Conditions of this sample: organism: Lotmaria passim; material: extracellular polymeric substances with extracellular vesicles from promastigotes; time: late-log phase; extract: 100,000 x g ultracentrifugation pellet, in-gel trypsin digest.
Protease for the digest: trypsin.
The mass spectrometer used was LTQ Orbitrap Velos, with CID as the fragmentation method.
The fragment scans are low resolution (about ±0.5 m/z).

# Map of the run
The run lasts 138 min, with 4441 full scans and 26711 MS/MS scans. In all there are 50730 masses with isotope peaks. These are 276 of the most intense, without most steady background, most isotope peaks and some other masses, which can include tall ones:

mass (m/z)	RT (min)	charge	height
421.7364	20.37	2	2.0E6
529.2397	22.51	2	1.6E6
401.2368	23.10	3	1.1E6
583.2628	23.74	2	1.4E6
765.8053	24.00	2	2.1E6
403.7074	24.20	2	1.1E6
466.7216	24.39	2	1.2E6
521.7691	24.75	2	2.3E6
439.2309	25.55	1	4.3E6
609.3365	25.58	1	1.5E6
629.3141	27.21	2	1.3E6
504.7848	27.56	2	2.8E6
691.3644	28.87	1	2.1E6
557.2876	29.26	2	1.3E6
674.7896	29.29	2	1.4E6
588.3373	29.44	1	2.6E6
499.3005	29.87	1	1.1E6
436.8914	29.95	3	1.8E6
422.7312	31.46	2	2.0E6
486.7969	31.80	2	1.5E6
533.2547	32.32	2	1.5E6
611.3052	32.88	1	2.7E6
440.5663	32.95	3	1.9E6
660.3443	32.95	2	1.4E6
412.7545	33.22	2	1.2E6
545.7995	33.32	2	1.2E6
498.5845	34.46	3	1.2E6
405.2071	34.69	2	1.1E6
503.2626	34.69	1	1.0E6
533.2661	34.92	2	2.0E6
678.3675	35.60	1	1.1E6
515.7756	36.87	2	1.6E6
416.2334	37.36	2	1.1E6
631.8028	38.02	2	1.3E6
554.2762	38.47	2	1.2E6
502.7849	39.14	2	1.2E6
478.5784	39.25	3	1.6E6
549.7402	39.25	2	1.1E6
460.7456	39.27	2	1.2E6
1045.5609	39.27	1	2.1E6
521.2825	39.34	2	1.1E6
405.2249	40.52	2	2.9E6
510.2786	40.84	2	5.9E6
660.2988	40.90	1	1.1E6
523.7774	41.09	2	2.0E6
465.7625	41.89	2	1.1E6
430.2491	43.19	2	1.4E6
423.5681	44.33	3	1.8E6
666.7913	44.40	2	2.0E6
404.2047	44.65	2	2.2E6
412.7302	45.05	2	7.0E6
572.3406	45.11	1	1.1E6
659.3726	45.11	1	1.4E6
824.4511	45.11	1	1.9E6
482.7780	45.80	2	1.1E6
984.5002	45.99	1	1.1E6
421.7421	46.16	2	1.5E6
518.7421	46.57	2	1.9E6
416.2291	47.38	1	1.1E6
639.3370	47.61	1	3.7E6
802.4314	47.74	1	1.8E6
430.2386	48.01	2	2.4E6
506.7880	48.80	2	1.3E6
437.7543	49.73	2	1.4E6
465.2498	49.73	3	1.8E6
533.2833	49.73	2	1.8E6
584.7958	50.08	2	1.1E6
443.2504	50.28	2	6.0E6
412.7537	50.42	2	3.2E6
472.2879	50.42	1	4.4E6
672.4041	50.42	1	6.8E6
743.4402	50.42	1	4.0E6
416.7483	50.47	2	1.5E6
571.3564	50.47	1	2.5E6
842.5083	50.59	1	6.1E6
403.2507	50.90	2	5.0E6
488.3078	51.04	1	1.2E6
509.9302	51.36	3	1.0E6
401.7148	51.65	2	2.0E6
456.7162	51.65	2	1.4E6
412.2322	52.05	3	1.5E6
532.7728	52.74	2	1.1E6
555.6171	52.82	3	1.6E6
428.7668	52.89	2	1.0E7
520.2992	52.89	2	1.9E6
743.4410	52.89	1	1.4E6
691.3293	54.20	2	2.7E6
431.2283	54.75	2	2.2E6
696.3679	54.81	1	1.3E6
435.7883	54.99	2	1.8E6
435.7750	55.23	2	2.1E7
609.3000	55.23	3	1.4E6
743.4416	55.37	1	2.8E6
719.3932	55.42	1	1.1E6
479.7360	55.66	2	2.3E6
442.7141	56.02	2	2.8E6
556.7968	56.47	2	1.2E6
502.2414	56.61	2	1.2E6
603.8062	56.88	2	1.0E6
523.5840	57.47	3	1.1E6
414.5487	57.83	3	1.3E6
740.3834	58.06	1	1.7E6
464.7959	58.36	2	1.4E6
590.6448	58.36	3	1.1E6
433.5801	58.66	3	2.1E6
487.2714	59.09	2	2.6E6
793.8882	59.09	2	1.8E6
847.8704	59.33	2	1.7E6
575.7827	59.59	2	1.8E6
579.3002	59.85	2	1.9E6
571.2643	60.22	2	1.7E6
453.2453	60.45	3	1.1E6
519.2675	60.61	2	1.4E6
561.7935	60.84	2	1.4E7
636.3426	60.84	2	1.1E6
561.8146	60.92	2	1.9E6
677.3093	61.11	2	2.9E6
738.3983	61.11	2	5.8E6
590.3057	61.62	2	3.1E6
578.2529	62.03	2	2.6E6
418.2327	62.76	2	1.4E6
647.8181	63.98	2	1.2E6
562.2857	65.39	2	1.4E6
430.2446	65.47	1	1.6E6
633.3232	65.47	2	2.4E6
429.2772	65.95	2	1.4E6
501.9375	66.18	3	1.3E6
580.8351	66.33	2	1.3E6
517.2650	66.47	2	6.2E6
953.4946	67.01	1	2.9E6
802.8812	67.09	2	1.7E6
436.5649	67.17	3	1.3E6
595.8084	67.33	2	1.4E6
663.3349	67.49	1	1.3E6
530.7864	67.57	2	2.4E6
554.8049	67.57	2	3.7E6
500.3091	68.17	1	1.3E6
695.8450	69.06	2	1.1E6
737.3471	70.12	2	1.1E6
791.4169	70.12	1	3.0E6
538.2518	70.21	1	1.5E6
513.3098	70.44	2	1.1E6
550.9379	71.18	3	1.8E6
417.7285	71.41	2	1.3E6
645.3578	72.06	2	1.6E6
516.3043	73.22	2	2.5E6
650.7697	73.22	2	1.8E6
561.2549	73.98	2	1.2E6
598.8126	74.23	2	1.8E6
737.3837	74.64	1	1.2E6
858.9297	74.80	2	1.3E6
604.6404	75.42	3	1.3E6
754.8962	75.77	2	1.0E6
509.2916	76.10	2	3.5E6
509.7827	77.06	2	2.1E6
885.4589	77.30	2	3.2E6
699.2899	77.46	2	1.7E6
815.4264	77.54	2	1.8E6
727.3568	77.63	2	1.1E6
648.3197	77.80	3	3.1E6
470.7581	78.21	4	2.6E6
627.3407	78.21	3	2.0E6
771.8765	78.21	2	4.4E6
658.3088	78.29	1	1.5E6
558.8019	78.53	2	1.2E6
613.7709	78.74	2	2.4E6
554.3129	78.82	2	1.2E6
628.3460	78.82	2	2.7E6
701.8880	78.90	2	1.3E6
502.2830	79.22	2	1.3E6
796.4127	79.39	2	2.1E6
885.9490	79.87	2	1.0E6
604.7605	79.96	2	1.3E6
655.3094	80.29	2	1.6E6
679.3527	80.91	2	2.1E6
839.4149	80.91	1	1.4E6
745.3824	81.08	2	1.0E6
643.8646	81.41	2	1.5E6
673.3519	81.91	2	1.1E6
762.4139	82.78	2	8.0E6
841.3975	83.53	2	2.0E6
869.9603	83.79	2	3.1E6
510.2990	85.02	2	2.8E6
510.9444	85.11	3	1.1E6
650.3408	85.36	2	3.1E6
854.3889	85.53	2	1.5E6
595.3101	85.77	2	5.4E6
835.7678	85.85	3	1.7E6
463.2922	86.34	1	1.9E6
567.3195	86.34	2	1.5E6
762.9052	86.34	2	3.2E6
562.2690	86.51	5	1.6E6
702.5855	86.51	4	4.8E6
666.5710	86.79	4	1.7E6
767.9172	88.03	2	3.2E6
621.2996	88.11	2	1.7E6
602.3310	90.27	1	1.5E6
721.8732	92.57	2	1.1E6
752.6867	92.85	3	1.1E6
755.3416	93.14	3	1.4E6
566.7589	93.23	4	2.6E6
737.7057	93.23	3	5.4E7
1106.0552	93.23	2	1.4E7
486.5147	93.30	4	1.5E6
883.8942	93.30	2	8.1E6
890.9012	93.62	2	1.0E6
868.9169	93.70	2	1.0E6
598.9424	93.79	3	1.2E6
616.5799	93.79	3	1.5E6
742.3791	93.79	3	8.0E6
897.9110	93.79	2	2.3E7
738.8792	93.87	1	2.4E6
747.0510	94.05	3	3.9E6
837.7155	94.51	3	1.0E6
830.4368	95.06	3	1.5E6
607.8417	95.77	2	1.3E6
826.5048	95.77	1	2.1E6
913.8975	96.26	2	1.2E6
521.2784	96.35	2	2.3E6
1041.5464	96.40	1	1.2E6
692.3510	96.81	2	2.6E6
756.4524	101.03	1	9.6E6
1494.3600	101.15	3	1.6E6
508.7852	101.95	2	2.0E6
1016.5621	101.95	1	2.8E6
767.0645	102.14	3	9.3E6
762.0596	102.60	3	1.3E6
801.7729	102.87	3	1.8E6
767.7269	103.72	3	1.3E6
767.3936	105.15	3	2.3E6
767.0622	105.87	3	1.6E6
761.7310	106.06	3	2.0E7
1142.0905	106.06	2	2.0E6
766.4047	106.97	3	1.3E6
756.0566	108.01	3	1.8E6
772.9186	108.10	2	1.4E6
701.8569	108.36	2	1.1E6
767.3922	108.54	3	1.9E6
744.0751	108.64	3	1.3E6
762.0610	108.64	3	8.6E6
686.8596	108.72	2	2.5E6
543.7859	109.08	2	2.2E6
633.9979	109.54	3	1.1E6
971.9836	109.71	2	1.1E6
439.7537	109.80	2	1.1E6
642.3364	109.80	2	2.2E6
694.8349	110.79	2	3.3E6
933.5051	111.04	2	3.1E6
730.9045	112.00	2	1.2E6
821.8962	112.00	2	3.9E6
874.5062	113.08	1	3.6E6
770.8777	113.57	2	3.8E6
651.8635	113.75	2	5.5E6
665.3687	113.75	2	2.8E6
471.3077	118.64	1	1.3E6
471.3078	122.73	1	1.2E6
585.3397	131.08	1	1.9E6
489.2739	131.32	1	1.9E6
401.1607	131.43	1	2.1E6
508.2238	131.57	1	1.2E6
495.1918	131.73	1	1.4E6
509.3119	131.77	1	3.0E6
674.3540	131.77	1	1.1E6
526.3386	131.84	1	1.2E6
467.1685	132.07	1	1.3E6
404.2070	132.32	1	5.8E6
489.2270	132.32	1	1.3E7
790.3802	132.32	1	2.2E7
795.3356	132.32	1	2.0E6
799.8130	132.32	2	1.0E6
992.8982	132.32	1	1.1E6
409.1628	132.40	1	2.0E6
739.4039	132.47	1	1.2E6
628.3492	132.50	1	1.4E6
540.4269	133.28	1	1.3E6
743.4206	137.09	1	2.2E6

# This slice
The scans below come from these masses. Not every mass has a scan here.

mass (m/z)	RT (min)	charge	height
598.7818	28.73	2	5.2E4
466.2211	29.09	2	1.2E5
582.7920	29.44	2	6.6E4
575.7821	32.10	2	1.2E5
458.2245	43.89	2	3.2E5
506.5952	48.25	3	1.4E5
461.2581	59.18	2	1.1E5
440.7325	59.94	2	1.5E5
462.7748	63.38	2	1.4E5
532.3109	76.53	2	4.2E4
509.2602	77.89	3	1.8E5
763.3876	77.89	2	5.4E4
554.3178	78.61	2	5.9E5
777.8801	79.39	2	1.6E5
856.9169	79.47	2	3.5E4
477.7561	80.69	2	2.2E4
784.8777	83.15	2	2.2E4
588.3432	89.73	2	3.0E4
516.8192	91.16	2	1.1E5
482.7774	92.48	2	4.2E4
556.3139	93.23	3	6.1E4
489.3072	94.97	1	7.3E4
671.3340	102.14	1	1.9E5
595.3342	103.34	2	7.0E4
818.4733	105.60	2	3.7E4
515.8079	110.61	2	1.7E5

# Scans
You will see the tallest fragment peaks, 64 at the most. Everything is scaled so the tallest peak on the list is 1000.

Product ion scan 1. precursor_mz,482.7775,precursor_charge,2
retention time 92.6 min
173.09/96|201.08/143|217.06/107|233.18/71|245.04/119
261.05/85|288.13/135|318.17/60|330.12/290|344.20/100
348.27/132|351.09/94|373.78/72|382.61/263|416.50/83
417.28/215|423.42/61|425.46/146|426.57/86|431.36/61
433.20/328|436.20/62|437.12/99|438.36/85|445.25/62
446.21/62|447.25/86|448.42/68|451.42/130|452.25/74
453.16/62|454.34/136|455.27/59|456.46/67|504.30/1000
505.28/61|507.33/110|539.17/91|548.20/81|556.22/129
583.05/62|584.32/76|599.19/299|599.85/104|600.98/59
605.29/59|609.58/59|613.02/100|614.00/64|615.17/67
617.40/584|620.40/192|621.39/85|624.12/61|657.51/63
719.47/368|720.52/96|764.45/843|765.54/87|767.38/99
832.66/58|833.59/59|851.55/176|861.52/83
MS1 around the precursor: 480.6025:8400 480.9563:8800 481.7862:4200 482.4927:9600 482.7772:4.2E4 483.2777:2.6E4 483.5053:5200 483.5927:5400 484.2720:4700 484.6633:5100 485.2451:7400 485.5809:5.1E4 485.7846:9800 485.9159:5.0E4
Matched peaks: {"288.13": "y2 +LR", "417.28": "y3 +E", "504.30": "y4 +S", "617.40": "y5 +I", "764.45": "y6 +F", "851.55": "y7 +S", "201.08": "b2 +LS", "348.27": "b3 +F", "548.20": "b5 +IS", "833.59": "y7-H2O", "330.12": "b3-H2O", "173.09": "a2", "505.28": "y4 iso1", "765.54": "y6 iso1"}
Proposed sequence: LSFISELR - very strong, 99%

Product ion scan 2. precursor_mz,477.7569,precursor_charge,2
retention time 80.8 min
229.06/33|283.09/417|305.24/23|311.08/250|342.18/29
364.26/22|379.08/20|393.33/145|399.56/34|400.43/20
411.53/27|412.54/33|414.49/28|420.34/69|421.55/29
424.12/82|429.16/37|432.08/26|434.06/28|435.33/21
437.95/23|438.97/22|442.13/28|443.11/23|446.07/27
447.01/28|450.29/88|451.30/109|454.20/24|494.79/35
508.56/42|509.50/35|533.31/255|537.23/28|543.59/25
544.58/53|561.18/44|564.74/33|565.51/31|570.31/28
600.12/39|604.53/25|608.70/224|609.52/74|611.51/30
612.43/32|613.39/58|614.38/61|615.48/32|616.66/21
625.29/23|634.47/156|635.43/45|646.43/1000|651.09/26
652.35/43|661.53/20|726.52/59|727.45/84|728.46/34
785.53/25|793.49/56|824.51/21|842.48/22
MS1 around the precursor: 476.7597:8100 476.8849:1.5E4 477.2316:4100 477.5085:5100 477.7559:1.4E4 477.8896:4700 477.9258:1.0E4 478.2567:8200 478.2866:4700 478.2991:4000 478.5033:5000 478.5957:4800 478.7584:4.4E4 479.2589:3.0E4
Matched peaks: {"450.29": "y3 +FQR", "613.39": "y4 +Y", "726.52": "y5 +L", "229.06": "b2 +LD", "342.18": "b3 +L", "652.35": "b5 +YF", "634.47": "b5-H2O", "635.43": "b5-H2O iso1"}
Proposed sequence: LDLYFQR - strong, 90%

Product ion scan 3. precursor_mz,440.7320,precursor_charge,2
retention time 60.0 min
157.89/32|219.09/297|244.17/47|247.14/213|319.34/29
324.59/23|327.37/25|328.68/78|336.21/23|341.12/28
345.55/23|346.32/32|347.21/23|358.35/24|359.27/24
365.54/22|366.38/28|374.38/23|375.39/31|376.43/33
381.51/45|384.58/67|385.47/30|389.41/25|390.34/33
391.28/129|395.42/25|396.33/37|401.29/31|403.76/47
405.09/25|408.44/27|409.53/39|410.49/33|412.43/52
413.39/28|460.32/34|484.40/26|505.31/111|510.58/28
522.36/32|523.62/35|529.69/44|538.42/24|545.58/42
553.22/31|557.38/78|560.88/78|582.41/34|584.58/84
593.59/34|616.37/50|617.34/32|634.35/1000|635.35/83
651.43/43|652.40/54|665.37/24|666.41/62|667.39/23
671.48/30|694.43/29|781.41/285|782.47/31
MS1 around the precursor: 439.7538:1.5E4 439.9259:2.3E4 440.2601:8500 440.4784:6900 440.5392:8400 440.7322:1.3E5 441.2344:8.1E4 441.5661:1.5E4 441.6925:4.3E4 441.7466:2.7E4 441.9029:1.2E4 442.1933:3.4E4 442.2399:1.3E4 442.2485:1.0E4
Matched peaks: {"244.17": "y2 +PK", "391.28": "y3 +F", "505.31": "y4 +N", "634.35": "y5 +E", "781.41": "y6 +F", "247.14": "b2 +VF", "616.37": "y5-H2O", "219.09": "a2", "635.35": "y5 iso1", "782.47": "y6 iso1"}
Proposed sequence: VFENFPK - very strong, 98%

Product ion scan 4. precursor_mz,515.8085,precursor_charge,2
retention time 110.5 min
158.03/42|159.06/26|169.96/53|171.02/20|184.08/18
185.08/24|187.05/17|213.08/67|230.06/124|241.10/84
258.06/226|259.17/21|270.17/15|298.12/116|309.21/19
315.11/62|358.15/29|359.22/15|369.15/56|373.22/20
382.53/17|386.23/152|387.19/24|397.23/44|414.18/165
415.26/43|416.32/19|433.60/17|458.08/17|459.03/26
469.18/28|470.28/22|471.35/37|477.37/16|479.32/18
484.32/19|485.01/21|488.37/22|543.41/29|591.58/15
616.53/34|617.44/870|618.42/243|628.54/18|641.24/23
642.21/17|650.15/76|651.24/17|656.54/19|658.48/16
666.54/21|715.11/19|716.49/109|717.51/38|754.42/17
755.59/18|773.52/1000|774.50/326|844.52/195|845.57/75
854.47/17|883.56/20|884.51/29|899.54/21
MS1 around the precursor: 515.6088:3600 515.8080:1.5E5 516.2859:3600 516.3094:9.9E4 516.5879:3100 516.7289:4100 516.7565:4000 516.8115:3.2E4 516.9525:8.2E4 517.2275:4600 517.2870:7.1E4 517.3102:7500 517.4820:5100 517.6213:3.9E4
Matched peaks: {"617.44": "y5", "716.49": "y6 +V", "773.52": "y7 +G", "844.52": "y8 +A", "258.06": "b2 +WA", "315.11": "b3 +G", "414.18": "b4 +V", "884.51": "b8", "241.10": "b2-NH3", "298.12": "b3-NH3", "230.06": "a2", "386.23": "a4", "415.26": "b4 iso1", "618.42": "y5 iso1", "717.51": "y6 iso1", "774.50": "y7 iso1", "845.57": "y8 iso1"}
Proposed sequence: WAGVPFILK - very strong, 99%

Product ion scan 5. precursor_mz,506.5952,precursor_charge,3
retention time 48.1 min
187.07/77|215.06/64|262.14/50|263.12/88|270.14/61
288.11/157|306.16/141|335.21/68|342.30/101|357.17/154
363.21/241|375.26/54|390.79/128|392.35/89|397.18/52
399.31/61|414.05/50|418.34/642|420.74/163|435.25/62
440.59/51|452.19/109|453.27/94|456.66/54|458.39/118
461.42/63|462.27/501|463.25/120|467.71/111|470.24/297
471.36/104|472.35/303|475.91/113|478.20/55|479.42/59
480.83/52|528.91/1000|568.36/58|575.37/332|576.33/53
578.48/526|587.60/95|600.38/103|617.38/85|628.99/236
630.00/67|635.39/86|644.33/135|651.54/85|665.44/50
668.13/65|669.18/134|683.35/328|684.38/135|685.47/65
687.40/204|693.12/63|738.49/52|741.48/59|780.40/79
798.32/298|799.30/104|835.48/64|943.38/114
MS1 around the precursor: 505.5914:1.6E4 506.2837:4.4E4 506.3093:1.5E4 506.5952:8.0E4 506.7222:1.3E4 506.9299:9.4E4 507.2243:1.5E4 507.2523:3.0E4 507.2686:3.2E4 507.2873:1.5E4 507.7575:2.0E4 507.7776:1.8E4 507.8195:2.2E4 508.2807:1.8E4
Matched peaks: {"262.14": "y2 +SR", "363.21": "y3 +T", "462.27": "y4 +V", "575.37": "y5 +L", "738.49": "y6 +Y", "835.48": "y7 +P", "418.34": "y7++", "475.91": "y8++ +D", "568.36": "b6", "683.35": "b7 +D", "342.30": "b7++", "780.40": "b8 +P", "390.79": "b8++", "943.38": "b9 +Y", "472.35": "b9++", "528.91": "b10++ +L", "578.48": "b11++ +V", "628.99": "b12++ +T", "463.25": "y4 iso1", "576.33": "y5 iso1", "684.38": "b7 iso1"}
Proposed sequence: RPAGDADPYLVTSR - very strong, 99%

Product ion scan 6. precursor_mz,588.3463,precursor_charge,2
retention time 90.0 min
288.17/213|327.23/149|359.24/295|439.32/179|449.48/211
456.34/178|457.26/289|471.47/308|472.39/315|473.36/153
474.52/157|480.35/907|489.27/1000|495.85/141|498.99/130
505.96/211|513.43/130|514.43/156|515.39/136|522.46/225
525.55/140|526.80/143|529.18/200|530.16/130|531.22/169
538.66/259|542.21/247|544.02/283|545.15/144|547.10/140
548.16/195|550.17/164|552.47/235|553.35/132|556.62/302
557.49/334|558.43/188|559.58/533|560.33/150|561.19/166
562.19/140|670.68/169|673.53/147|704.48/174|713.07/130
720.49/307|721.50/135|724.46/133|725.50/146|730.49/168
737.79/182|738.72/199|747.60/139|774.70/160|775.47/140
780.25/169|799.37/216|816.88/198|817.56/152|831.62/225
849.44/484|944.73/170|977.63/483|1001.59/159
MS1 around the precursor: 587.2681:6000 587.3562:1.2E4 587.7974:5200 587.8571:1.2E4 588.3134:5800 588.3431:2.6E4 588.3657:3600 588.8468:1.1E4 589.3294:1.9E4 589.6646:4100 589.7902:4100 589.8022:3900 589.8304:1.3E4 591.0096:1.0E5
Matched peaks: {"288.17": "y2 +IR", "359.24": "y3 +A", "472.39": "y4 +L", "720.49": "y6 +FT", "849.44": "y7 +E", "977.63": "y8 +Q", "489.27": "y8++", "327.23": "b3 +VVQ", "456.34": "b4 +E", "704.48": "b6 +FT", "817.56": "b7 +L", "1001.59": "b9 +AI", "439.32": "b4-NH3", "721.50": "y6 iso1"}
Proposed sequence: VVQEFTLAIR - very strong, 99%

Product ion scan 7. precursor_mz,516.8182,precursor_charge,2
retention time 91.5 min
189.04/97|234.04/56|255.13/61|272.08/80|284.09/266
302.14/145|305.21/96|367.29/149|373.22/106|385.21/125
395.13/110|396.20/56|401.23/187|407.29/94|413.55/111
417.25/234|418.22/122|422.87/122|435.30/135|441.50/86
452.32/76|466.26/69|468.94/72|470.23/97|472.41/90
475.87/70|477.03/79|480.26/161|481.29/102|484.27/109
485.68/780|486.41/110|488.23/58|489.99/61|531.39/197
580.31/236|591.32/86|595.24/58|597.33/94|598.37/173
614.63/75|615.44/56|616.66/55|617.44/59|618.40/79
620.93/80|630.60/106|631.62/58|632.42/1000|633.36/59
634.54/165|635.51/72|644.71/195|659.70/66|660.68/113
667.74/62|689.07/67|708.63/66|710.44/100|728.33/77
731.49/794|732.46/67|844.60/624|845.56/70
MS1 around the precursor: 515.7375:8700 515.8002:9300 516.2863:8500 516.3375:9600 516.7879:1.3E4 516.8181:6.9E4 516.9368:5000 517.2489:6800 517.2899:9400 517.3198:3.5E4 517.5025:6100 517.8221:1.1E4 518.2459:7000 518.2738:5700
Matched peaks: {"234.04": "y2 +SK", "305.21": "y3 +A", "531.39": "y5 +IL", "632.42": "y6 +T", "731.49": "y7 +V", "844.60": "y8 +L", "422.87": "y8++", "189.04": "b2 +TS", "302.14": "b3 +L", "401.23": "b4 +V", "728.33": "b7 +TIL", "284.09": "b3-H2O", "484.27": "b5-H2O", "597.33": "b6-H2O", "710.44": "b7-H2O", "373.22": "a4", "633.36": "y6 iso1", "732.46": "y7 iso1", "845.56": "y8 iso1"}
Proposed sequence: TSLVTILASK - very strong, 99%

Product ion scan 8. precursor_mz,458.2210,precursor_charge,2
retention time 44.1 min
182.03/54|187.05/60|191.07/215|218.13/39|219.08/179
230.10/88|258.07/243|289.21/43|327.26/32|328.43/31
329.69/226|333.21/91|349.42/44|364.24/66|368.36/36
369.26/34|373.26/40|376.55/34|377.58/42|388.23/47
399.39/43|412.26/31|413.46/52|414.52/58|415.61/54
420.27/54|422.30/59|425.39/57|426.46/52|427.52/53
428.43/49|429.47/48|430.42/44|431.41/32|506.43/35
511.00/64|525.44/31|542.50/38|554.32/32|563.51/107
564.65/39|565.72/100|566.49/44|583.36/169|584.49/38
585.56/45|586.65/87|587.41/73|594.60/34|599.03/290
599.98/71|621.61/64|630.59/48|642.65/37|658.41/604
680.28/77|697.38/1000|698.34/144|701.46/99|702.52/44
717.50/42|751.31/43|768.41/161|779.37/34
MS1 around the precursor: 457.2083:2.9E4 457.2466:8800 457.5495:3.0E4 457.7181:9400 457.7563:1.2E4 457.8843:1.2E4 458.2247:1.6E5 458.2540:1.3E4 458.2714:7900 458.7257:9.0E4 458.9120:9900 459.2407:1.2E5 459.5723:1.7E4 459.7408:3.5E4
Matched peaks: {"218.13": "y2 +AK", "289.21": "y3 +A", "583.36": "y5 +MY", "697.38": "y6 +N", "768.41": "y7 +A", "219.08": "b2 +FA", "333.21": "b3 +N", "698.34": "b6 +MYA", "191.07": "a2", "584.49": "y5 iso1"}
Proposed sequence: FANMYAAK - strong, 95%

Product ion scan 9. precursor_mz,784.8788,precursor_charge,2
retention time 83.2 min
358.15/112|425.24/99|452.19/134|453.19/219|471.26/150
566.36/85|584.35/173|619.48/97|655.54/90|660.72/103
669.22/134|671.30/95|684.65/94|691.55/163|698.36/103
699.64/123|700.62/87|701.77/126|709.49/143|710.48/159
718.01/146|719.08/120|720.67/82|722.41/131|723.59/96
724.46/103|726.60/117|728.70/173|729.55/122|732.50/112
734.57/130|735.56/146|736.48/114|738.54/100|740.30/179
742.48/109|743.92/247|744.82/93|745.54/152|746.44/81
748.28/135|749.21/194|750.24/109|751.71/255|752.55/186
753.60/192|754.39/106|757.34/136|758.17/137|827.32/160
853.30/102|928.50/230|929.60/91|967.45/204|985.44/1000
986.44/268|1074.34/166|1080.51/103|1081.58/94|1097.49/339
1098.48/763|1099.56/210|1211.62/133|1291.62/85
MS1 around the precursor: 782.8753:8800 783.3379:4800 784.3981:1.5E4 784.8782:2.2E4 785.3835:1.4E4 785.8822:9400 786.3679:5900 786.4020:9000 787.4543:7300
Matched peaks: {"698.36": "y6", "827.32": "y7 +E", "928.50": "y8 +T", "985.44": "y9 +G", "1098.48": "y10 +L", "1211.62": "y11 +I", "358.15": "b3 +EEV", "471.26": "b4 +I", "584.35": "b5 +L", "742.48": "b7 +GT", "1291.62": "b12", "967.45": "y9-H2O", "1080.51": "y10-H2O", "453.19": "b4-H2O", "566.36": "b5-H2O", "724.46": "b7-H2O", "929.60": "y8 iso1", "986.44": "y9 iso1", "1099.56": "y10 iso1"}
Proposed sequence: EEVILGTEYAGEMK - very strong, 99%

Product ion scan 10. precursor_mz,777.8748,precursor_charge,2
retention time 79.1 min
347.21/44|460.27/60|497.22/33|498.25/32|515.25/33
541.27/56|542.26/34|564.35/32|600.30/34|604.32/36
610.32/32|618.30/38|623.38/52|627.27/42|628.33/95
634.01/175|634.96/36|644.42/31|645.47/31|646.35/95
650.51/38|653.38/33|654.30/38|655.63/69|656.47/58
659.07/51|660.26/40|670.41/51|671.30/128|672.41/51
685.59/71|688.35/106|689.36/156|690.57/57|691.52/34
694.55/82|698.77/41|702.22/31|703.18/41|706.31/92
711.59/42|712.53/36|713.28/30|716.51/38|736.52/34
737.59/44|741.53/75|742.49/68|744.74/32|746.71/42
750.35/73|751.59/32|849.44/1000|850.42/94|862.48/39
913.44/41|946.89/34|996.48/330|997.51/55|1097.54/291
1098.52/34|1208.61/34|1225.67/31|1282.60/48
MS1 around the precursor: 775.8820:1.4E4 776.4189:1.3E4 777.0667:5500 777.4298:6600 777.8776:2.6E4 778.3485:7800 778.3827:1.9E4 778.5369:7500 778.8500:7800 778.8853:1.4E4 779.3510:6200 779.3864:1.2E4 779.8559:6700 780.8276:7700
Matched peaks: {"347.21": "y3 +TAR", "460.27": "y4 +L", "623.38": "y5 +Y", "849.44": "y7 +PE", "996.48": "y8 +F", "1097.54": "y9 +T", "1225.67": "y10 +Q", "1282.60": "y11 +G", "706.31": "b7", "541.27": "b6-H2O", "688.35": "b7-H2O", "689.36": "b7-NH3", "850.42": "y7 iso1", "997.51": "y8 iso1", "1098.52": "y9 iso1"}
Proposed sequence: ASNGQTFPEYLTAR - strong, 90%

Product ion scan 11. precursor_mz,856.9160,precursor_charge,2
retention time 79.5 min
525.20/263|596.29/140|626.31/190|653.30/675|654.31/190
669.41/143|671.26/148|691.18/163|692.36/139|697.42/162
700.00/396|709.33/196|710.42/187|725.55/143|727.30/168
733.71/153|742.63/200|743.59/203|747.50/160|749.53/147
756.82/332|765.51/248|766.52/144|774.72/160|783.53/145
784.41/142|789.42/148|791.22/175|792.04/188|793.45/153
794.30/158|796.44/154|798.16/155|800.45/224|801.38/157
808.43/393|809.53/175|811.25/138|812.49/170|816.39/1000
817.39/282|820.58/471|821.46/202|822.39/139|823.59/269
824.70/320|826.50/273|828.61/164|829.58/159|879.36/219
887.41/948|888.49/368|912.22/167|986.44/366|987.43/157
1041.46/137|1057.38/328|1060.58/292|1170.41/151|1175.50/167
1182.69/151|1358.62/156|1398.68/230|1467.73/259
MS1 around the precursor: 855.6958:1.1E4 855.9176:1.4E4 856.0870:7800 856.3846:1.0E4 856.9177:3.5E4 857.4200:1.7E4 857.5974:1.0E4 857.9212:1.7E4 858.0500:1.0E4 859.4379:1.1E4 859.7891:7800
Matched peaks: {"525.20": "y5", "596.29": "y6 +A", "653.30": "y7 +G", "816.39": "y8 +Y", "887.41": "y9 +A", "986.44": "y10 +V", "1057.38": "y11 +A", "1398.68": "y14 +PDE", "700.00": "y14++", "756.82": "y15++ +N", "727.30": "b7", "826.50": "b8 +V", "1060.58": "b10 +AY", "1358.62": "b14", "709.33": "b7-H2O", "808.43": "b8-H2O", "879.36": "b9-H2O", "654.31": "y7 iso1", "809.53": "b8-H2O iso1", "817.39": "y8 iso1", "888.49": "y9 iso1", "987.43": "y10 iso1"}
Proposed sequence: SINPDEAVAYGAAVQAH - very strong, 99%

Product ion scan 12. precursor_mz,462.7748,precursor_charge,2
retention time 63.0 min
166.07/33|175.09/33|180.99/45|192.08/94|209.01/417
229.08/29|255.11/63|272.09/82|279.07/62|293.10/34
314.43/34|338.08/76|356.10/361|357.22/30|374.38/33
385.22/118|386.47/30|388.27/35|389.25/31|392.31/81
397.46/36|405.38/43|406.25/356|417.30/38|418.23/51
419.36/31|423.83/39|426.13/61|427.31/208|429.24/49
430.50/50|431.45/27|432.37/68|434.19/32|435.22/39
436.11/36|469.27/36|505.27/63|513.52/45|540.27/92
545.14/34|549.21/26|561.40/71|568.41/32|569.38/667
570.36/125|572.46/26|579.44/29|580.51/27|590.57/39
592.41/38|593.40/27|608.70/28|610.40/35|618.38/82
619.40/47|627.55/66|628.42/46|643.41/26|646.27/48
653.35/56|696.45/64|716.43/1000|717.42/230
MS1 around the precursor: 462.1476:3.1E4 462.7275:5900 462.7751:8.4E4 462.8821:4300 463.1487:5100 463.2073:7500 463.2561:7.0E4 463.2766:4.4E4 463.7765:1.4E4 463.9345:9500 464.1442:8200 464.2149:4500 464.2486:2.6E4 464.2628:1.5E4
Matched peaks: {"175.09": "y1 +R", "272.09": "y2 +P", "385.22": "y3 +L", "569.38": "y5 +LA", "716.43": "y6 +F", "427.31": "y7++ +H", "209.01": "b2 +AH", "356.10": "b3 +F", "469.27": "b4 +L", "540.27": "b5 +A", "653.35": "b6 +L", "255.11": "y2-NH3", "192.08": "b2-NH3", "338.08": "b3-H2O", "180.99": "a2", "357.22": "b3 iso1", "570.36": "y5 iso1", "717.42": "y6 iso1"}
Proposed sequence: AHFLALPR - very strong, 98%

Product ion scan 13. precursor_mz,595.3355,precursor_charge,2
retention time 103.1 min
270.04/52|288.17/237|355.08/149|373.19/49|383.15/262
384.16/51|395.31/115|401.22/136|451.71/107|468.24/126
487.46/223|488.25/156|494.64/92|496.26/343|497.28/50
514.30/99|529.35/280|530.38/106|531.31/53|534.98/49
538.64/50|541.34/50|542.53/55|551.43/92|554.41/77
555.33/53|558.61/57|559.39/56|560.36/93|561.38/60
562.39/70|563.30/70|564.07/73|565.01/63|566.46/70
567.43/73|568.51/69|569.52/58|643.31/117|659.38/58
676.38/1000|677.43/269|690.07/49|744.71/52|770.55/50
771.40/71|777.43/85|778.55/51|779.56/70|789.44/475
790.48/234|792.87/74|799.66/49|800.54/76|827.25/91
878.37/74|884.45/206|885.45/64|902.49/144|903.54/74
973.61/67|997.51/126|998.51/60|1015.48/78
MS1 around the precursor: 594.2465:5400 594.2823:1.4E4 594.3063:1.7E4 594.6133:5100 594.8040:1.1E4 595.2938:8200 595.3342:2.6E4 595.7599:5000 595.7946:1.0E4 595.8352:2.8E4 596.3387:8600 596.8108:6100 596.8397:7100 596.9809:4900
Matched peaks: {"529.35": "y4", "676.38": "y5 +M[Oxidation]", "789.44": "y6 +I", "395.31": "y6++", "451.71": "y7++ +L", "973.61": "y8 +A", "487.46": "y8++", "514.30": "b5", "1015.48": "b9", "659.38": "y5-NH3", "270.04": "b3-H2O", "383.15": "b4-H2O", "496.26": "b5-H2O", "643.31": "b6-H2O", "771.40": "b7-H2O", "884.45": "b8-H2O", "997.51": "b9-H2O", "373.19": "a4", "288.17": "b3 or y2", "401.22": "b4 or y3", "902.49": "b8 or y7", "384.16": "b4-H2O iso1", "497.28": "b5-H2O iso1", "530.38": "y4 iso1", "677.43": "y5 iso1", "790.48": "y6 iso1"}
Proposed sequence: ESALIM[Oxidation]QLLR - very strong, 99%

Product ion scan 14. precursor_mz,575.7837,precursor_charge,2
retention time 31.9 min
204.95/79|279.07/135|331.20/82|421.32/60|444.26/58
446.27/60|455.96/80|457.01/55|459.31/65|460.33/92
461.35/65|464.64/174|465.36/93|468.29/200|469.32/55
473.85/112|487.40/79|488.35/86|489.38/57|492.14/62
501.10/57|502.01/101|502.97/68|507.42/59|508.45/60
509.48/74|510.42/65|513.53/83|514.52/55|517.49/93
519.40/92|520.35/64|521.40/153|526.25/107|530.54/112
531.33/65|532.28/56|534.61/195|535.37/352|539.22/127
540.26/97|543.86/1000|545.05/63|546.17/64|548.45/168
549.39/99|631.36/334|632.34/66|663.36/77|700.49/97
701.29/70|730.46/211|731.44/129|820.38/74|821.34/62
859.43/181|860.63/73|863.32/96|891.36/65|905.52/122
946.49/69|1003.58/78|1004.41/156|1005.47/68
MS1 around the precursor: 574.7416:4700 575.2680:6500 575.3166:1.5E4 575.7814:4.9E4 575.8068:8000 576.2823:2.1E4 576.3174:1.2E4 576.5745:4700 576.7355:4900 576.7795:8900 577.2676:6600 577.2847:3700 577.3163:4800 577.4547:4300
Matched peaks: {"331.20": "y3 +ALK", "468.29": "y4 +H", "631.36": "y5 +Y", "730.46": "y6 +V", "859.43": "y7 +E", "946.49": "y8 +S", "473.85": "y8++", "1003.58": "y9 +G", "204.95": "b2 +M[Oxidation]G", "820.38": "b7", "891.36": "b8 +A", "1004.41": "b9 +L", "863.32": "a8", "469.32": "y4 iso1", "632.34": "y5 iso1", "731.44": "y6 iso1", "1005.47": "b9 iso1"}
Proposed sequence: M[Oxidation]GSEVYHALK - very strong, 99%

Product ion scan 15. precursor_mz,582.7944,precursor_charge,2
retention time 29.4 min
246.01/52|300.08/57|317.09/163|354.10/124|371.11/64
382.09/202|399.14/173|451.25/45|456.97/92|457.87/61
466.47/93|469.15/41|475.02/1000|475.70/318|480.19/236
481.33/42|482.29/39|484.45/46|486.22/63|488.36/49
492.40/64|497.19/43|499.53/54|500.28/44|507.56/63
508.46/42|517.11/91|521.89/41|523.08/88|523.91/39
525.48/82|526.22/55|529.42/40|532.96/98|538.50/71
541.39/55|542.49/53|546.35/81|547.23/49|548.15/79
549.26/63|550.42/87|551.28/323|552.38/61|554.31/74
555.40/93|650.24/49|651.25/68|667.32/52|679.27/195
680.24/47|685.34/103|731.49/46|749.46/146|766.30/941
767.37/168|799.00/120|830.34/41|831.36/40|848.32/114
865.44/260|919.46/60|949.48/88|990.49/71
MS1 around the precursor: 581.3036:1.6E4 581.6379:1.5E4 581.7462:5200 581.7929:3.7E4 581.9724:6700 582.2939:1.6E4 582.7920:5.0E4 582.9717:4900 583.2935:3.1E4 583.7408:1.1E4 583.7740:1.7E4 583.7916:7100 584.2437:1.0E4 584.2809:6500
Matched peaks: {"246.01": "y2 +AR", "317.09": "y3 +A", "480.19": "y4 +Y", "551.28": "y5 +A", "679.27": "y6 +Q", "766.30": "y7 +S", "865.44": "y8 +V", "497.19": "y9++ +Q", "554.31": "y11++ +GG", "399.14": "b5", "486.22": "b6 +S", "685.34": "b8 +QA", "848.32": "b9 +Y", "919.46": "b10 +A", "990.49": "b11 +A", "382.09": "b5-NH3", "469.15": "b6-NH3", "667.32": "b8-H2O", "830.34": "b9-H2O", "371.11": "a5", "481.33": "y4 iso1", "552.38": "y5 iso1", "680.24": "y6 iso1", "767.37": "y7 iso1"}
Proposed sequence: GGGQVSQAYAAR - very strong, 99%

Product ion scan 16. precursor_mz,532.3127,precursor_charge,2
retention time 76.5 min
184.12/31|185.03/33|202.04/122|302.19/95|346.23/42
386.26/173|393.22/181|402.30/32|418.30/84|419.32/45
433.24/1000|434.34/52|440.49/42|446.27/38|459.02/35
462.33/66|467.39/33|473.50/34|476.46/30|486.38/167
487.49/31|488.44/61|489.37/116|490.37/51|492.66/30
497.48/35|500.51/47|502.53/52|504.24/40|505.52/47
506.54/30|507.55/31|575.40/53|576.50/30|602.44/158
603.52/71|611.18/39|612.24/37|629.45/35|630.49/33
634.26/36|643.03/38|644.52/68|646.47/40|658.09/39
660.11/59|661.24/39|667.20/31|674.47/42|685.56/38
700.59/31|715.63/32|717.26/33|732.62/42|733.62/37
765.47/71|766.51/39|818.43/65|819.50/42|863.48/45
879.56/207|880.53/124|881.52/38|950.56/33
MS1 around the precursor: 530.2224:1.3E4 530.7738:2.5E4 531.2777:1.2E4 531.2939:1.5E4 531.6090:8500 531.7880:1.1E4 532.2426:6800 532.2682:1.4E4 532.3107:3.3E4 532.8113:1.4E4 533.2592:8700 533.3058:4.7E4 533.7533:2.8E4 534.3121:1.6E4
Matched peaks: {"418.30": "y4", "489.37": "y5 +A", "602.44": "y6 +I", "302.19": "y6++", "765.47": "y7 +Y", "879.56": "y8 +N", "950.56": "y9 +A", "462.33": "b4", "575.40": "b5 +I", "646.47": "b6 +A", "629.45": "b6-NH3", "490.37": "y5 iso1", "603.52": "y6 iso1", "766.51": "y7 iso1", "880.53": "y8 iso1"}
Proposed sequence: IANYIAAISK - very strong, 99%

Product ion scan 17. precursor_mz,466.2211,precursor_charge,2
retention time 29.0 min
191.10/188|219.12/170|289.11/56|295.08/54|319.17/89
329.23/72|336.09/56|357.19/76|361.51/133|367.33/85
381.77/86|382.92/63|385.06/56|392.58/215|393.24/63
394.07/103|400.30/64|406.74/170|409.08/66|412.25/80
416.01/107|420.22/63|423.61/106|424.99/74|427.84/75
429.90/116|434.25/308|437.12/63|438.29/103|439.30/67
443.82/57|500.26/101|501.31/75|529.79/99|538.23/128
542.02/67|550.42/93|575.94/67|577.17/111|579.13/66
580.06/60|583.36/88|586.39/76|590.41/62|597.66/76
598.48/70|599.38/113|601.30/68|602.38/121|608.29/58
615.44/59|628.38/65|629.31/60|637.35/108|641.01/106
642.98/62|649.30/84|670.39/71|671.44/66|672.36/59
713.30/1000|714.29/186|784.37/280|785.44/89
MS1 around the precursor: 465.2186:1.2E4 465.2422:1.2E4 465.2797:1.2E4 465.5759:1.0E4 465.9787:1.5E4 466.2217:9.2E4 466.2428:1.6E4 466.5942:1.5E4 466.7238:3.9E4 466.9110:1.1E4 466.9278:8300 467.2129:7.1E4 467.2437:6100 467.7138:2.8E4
Relative to scan 8, the neutral mass is about 16.00 Da heavier. Recurring here: scan 8's b2 and y3. Shifted by that mass: scan 8's y5 to 599.38, y6 to 713.30, y7 to 784.37.
Matched peaks: {"289.11": "y3 +AAK", "599.38": "y5 +M[Oxidation]Y", "713.30": "y6 +N", "357.19": "y6++", "784.37": "y7 +A", "219.12": "b2 +FA", "434.25": "y4-H2O", "191.10": "a2", "785.44": "y7 iso1"}
Proposed sequence: FANM[Oxidation]YAAK - very strong, 99%

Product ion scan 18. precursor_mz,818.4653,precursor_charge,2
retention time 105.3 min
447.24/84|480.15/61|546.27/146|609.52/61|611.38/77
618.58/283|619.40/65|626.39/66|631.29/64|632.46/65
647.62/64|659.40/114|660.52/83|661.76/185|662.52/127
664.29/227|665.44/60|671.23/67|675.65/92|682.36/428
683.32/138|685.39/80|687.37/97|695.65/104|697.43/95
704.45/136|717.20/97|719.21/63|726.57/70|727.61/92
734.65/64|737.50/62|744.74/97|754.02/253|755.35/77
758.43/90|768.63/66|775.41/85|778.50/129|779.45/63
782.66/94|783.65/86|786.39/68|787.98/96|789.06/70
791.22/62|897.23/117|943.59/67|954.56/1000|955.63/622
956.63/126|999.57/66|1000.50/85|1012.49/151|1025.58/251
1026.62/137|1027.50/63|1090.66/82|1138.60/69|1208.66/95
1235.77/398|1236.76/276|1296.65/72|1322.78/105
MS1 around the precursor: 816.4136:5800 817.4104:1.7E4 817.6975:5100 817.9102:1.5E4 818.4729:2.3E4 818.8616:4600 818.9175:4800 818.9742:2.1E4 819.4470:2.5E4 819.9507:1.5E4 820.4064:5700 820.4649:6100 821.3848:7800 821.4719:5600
Matched peaks: {"447.24": "y4", "546.27": "y5 +V", "659.40": "y6 +I", "758.43": "y7 +V", "954.56": "y9 +PV", "1025.58": "y10 +A", "1138.60": "y11 +L", "1235.77": "y12 +P", "618.58": "y12++", "1322.78": "y13 +S", "726.57": "y14++ +E", "611.38": "b6", "682.36": "b7 +A", "779.45": "b8 +P", "1090.66": "b11 +VVI", "480.15": "b5-H2O", "664.29": "b7-H2O", "665.44": "b7-H2O iso1", "683.32": "b7 iso1", "955.63": "y9 iso1", "1026.62": "y10 iso1", "1236.76": "y12 iso1"}
Proposed sequence: ALESPLAPVVIVASNR - strong, 90%

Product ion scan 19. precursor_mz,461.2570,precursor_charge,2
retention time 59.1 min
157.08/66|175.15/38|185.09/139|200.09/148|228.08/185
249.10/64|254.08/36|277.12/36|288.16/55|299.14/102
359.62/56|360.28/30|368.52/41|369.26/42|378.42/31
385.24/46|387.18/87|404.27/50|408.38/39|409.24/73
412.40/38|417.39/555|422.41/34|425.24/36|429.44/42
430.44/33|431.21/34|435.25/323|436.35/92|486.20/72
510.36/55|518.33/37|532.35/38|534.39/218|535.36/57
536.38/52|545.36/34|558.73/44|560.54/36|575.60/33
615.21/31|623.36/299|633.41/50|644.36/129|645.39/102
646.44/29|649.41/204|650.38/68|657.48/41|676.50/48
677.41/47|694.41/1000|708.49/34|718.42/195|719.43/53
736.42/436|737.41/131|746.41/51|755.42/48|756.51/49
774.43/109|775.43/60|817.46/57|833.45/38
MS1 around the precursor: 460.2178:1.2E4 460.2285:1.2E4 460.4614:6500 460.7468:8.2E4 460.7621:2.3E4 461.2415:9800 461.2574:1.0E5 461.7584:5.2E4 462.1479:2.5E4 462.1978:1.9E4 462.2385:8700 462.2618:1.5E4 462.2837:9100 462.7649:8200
Matched peaks: {"510.36": "y4", "623.36": "y5 +L", "694.41": "y6 +A", "228.08": "b2 +NL", "299.14": "b3 +A", "412.40": "b4 +L", "775.43": "b7 +EAY", "200.09": "a2"}
Proposed sequence: NLALEAYK - moderate, 70%

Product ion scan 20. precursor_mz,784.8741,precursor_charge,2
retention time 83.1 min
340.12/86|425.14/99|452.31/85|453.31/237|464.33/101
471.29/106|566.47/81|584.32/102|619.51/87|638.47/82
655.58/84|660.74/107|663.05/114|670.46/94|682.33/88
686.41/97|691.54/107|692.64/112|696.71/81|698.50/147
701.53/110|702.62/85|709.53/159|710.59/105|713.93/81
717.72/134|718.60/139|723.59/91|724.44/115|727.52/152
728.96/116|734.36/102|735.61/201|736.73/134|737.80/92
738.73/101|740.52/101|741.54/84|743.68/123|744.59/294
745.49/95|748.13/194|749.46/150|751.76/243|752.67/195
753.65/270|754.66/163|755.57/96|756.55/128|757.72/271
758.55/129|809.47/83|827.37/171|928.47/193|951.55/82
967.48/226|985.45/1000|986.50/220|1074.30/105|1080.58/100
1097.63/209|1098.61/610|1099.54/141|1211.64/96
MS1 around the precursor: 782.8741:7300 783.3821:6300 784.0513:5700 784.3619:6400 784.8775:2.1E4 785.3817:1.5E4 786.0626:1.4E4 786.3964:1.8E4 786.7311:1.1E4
The same precursor as scan 9 and at about the same time. The peaks in common include that scan's b4, b5, y6, y7, y8, y9, y10 and y11.
Matched peaks: {"464.33": "y4", "698.50": "y6 +YA", "827.37": "y7 +E", "928.47": "y8 +T", "985.45": "y9 +G", "1098.61": "y10 +L", "1211.64": "y11 +I", "471.29": "b4", "584.32": "b5 +L", "967.48": "y9-H2O", "1080.58": "y10-H2O", "340.12": "b3-H2O", "453.31": "b4-H2O", "566.47": "b5-H2O", "724.44": "b7-H2O", "986.50": "y9 iso1", "1099.54": "y10 iso1"}
Proposed sequence: EEVILGTEYAGEMK - very strong, 99%

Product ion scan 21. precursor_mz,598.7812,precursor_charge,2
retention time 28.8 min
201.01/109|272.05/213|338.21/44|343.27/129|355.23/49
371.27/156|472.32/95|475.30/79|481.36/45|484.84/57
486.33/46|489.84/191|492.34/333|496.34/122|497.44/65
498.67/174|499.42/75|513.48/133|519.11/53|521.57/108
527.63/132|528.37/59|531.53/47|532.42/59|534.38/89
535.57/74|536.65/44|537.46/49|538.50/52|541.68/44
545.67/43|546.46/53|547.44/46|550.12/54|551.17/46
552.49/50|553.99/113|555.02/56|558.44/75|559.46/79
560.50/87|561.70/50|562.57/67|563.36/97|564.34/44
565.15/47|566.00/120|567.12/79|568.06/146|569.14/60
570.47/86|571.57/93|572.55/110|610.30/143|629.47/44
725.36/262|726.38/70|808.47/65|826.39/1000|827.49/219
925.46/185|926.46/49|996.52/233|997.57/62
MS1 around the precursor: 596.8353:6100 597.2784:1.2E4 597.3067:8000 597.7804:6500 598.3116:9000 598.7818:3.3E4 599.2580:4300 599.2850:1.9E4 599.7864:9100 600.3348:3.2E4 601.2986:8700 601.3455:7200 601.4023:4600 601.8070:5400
Matched peaks: {"338.21": "y2 +YR", "496.34": "y4 +GT", "610.30": "y5 +N", "725.36": "y6 +D", "826.39": "y7 +T", "925.46": "y8 +V", "996.52": "y9 +A", "563.36": "y10++ +E", "201.01": "b2 +AE", "272.05": "b3 +A", "371.27": "b4 +V", "472.32": "b5 +T", "808.47": "y7-H2O", "489.84": "y9-H2O++", "343.27": "a4", "726.38": "y6 iso1", "827.49": "y7 iso1", "926.46": "y8 iso1", "997.57": "y9 iso1"}
Proposed sequence: AEAVTDNGTYR - very strong, 99%

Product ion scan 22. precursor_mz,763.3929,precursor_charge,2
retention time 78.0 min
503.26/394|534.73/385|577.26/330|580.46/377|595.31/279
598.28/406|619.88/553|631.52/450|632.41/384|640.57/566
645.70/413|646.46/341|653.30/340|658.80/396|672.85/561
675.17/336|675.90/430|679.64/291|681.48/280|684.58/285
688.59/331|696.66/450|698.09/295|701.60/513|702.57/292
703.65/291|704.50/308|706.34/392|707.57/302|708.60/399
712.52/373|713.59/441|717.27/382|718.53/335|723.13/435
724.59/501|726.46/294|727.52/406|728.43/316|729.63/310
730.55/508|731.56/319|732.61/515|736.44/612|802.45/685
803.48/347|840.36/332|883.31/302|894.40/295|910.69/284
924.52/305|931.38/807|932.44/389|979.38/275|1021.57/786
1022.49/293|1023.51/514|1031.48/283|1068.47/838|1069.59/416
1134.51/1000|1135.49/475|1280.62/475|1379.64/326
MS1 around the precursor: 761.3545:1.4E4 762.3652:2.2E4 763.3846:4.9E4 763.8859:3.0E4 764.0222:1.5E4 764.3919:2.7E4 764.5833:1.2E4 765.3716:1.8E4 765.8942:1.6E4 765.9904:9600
Matched peaks: {"503.26": "y4", "802.45": "y7 +GLE", "931.38": "y8 +E", "1068.47": "y9 +H", "619.88": "y11++ +GL", "684.58": "y12++ +E", "595.31": "b6", "894.40": "b9 +EGL", "1023.51": "b10 +E", "1280.62": "b12 +WA", "1379.64": "b13 +V", "577.26": "b6-H2O", "681.48": "b13-H2O++", "803.48": "y7 iso1", "932.44": "y8 iso1", "1069.59": "y9 iso1"}
Proposed sequence: TGEGLHEGLEWAVK - very strong, 99%

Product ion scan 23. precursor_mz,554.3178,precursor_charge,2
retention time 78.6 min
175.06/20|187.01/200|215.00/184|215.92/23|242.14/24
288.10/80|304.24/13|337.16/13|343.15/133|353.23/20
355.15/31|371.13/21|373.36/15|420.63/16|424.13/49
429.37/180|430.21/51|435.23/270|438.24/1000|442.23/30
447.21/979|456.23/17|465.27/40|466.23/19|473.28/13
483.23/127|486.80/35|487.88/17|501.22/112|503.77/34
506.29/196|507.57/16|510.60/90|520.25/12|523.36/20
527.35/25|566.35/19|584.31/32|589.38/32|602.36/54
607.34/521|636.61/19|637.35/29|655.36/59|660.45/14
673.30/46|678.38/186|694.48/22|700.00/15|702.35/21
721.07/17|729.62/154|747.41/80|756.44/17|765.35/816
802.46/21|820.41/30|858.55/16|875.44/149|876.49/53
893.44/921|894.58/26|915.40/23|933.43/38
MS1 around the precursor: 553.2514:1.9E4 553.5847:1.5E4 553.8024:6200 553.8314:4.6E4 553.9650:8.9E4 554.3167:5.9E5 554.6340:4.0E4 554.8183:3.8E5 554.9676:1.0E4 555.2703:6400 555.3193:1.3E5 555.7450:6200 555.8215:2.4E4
Matched peaks: {"175.06": "y1 +R", "288.10": "y2 +L", "435.23": "y3 +F", "506.29": "y4 +A", "607.34": "y5 +T", "678.38": "y6 +A", "765.35": "y7 +S", "893.44": "y8 +Q", "447.21": "y8++", "503.77": "y9++ +I", "215.00": "b2 +TI", "343.15": "b3 +Q", "430.21": "b4 +S", "501.22": "b5 +A", "602.36": "b6 +T", "673.30": "b7 +A", "820.41": "b8 +F", "933.43": "b9 +L", "589.38": "y5-H2O", "747.41": "y7-H2O", "875.44": "y8-H2O", "438.24": "y8-H2O++", "483.23": "b5-H2O", "584.31": "b6-H2O", "655.36": "b7-H2O", "802.46": "b8-H2O", "915.40": "b9-H2O", "187.01": "a2", "894.58": "y8 iso1"}
Proposed sequence: TIQSATAFLR - strong, 90%

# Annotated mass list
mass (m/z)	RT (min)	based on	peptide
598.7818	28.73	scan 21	AEAVTDNGTYR
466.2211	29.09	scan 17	FANM[Oxidation]YAAK
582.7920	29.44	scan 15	GGGQVSQAYAAR
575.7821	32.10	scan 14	M[Oxidation]GSEVYHALK
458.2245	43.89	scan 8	FANMYAAK
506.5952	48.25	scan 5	RPAGDADPYLVTSR
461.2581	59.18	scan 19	NLALEAYK (uncertain)
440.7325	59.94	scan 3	VFENFPK
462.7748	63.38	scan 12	AHFLALPR
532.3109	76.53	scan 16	IANYIAAISK
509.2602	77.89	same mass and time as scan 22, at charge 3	TGEGLHEGLEWAVK
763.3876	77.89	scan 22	TGEGLHEGLEWAVK
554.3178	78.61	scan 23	TIQSATAFLR
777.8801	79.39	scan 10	ASNGQTFPEYLTAR
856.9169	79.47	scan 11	SINPDEAVAYGAAVQAH
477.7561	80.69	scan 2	LDLYFQR
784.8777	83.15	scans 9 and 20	EEVILGTEYAGEMK
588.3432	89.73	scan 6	VVQEFTLAIR
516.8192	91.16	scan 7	TSLVTILASK
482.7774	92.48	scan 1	LSFISELR
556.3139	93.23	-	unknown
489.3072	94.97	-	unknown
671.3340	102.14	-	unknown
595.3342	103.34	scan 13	ESALIM[Oxidation]QLLR
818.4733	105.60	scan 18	ALESPLAPVVIVASNR
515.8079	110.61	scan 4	WAGVPFILK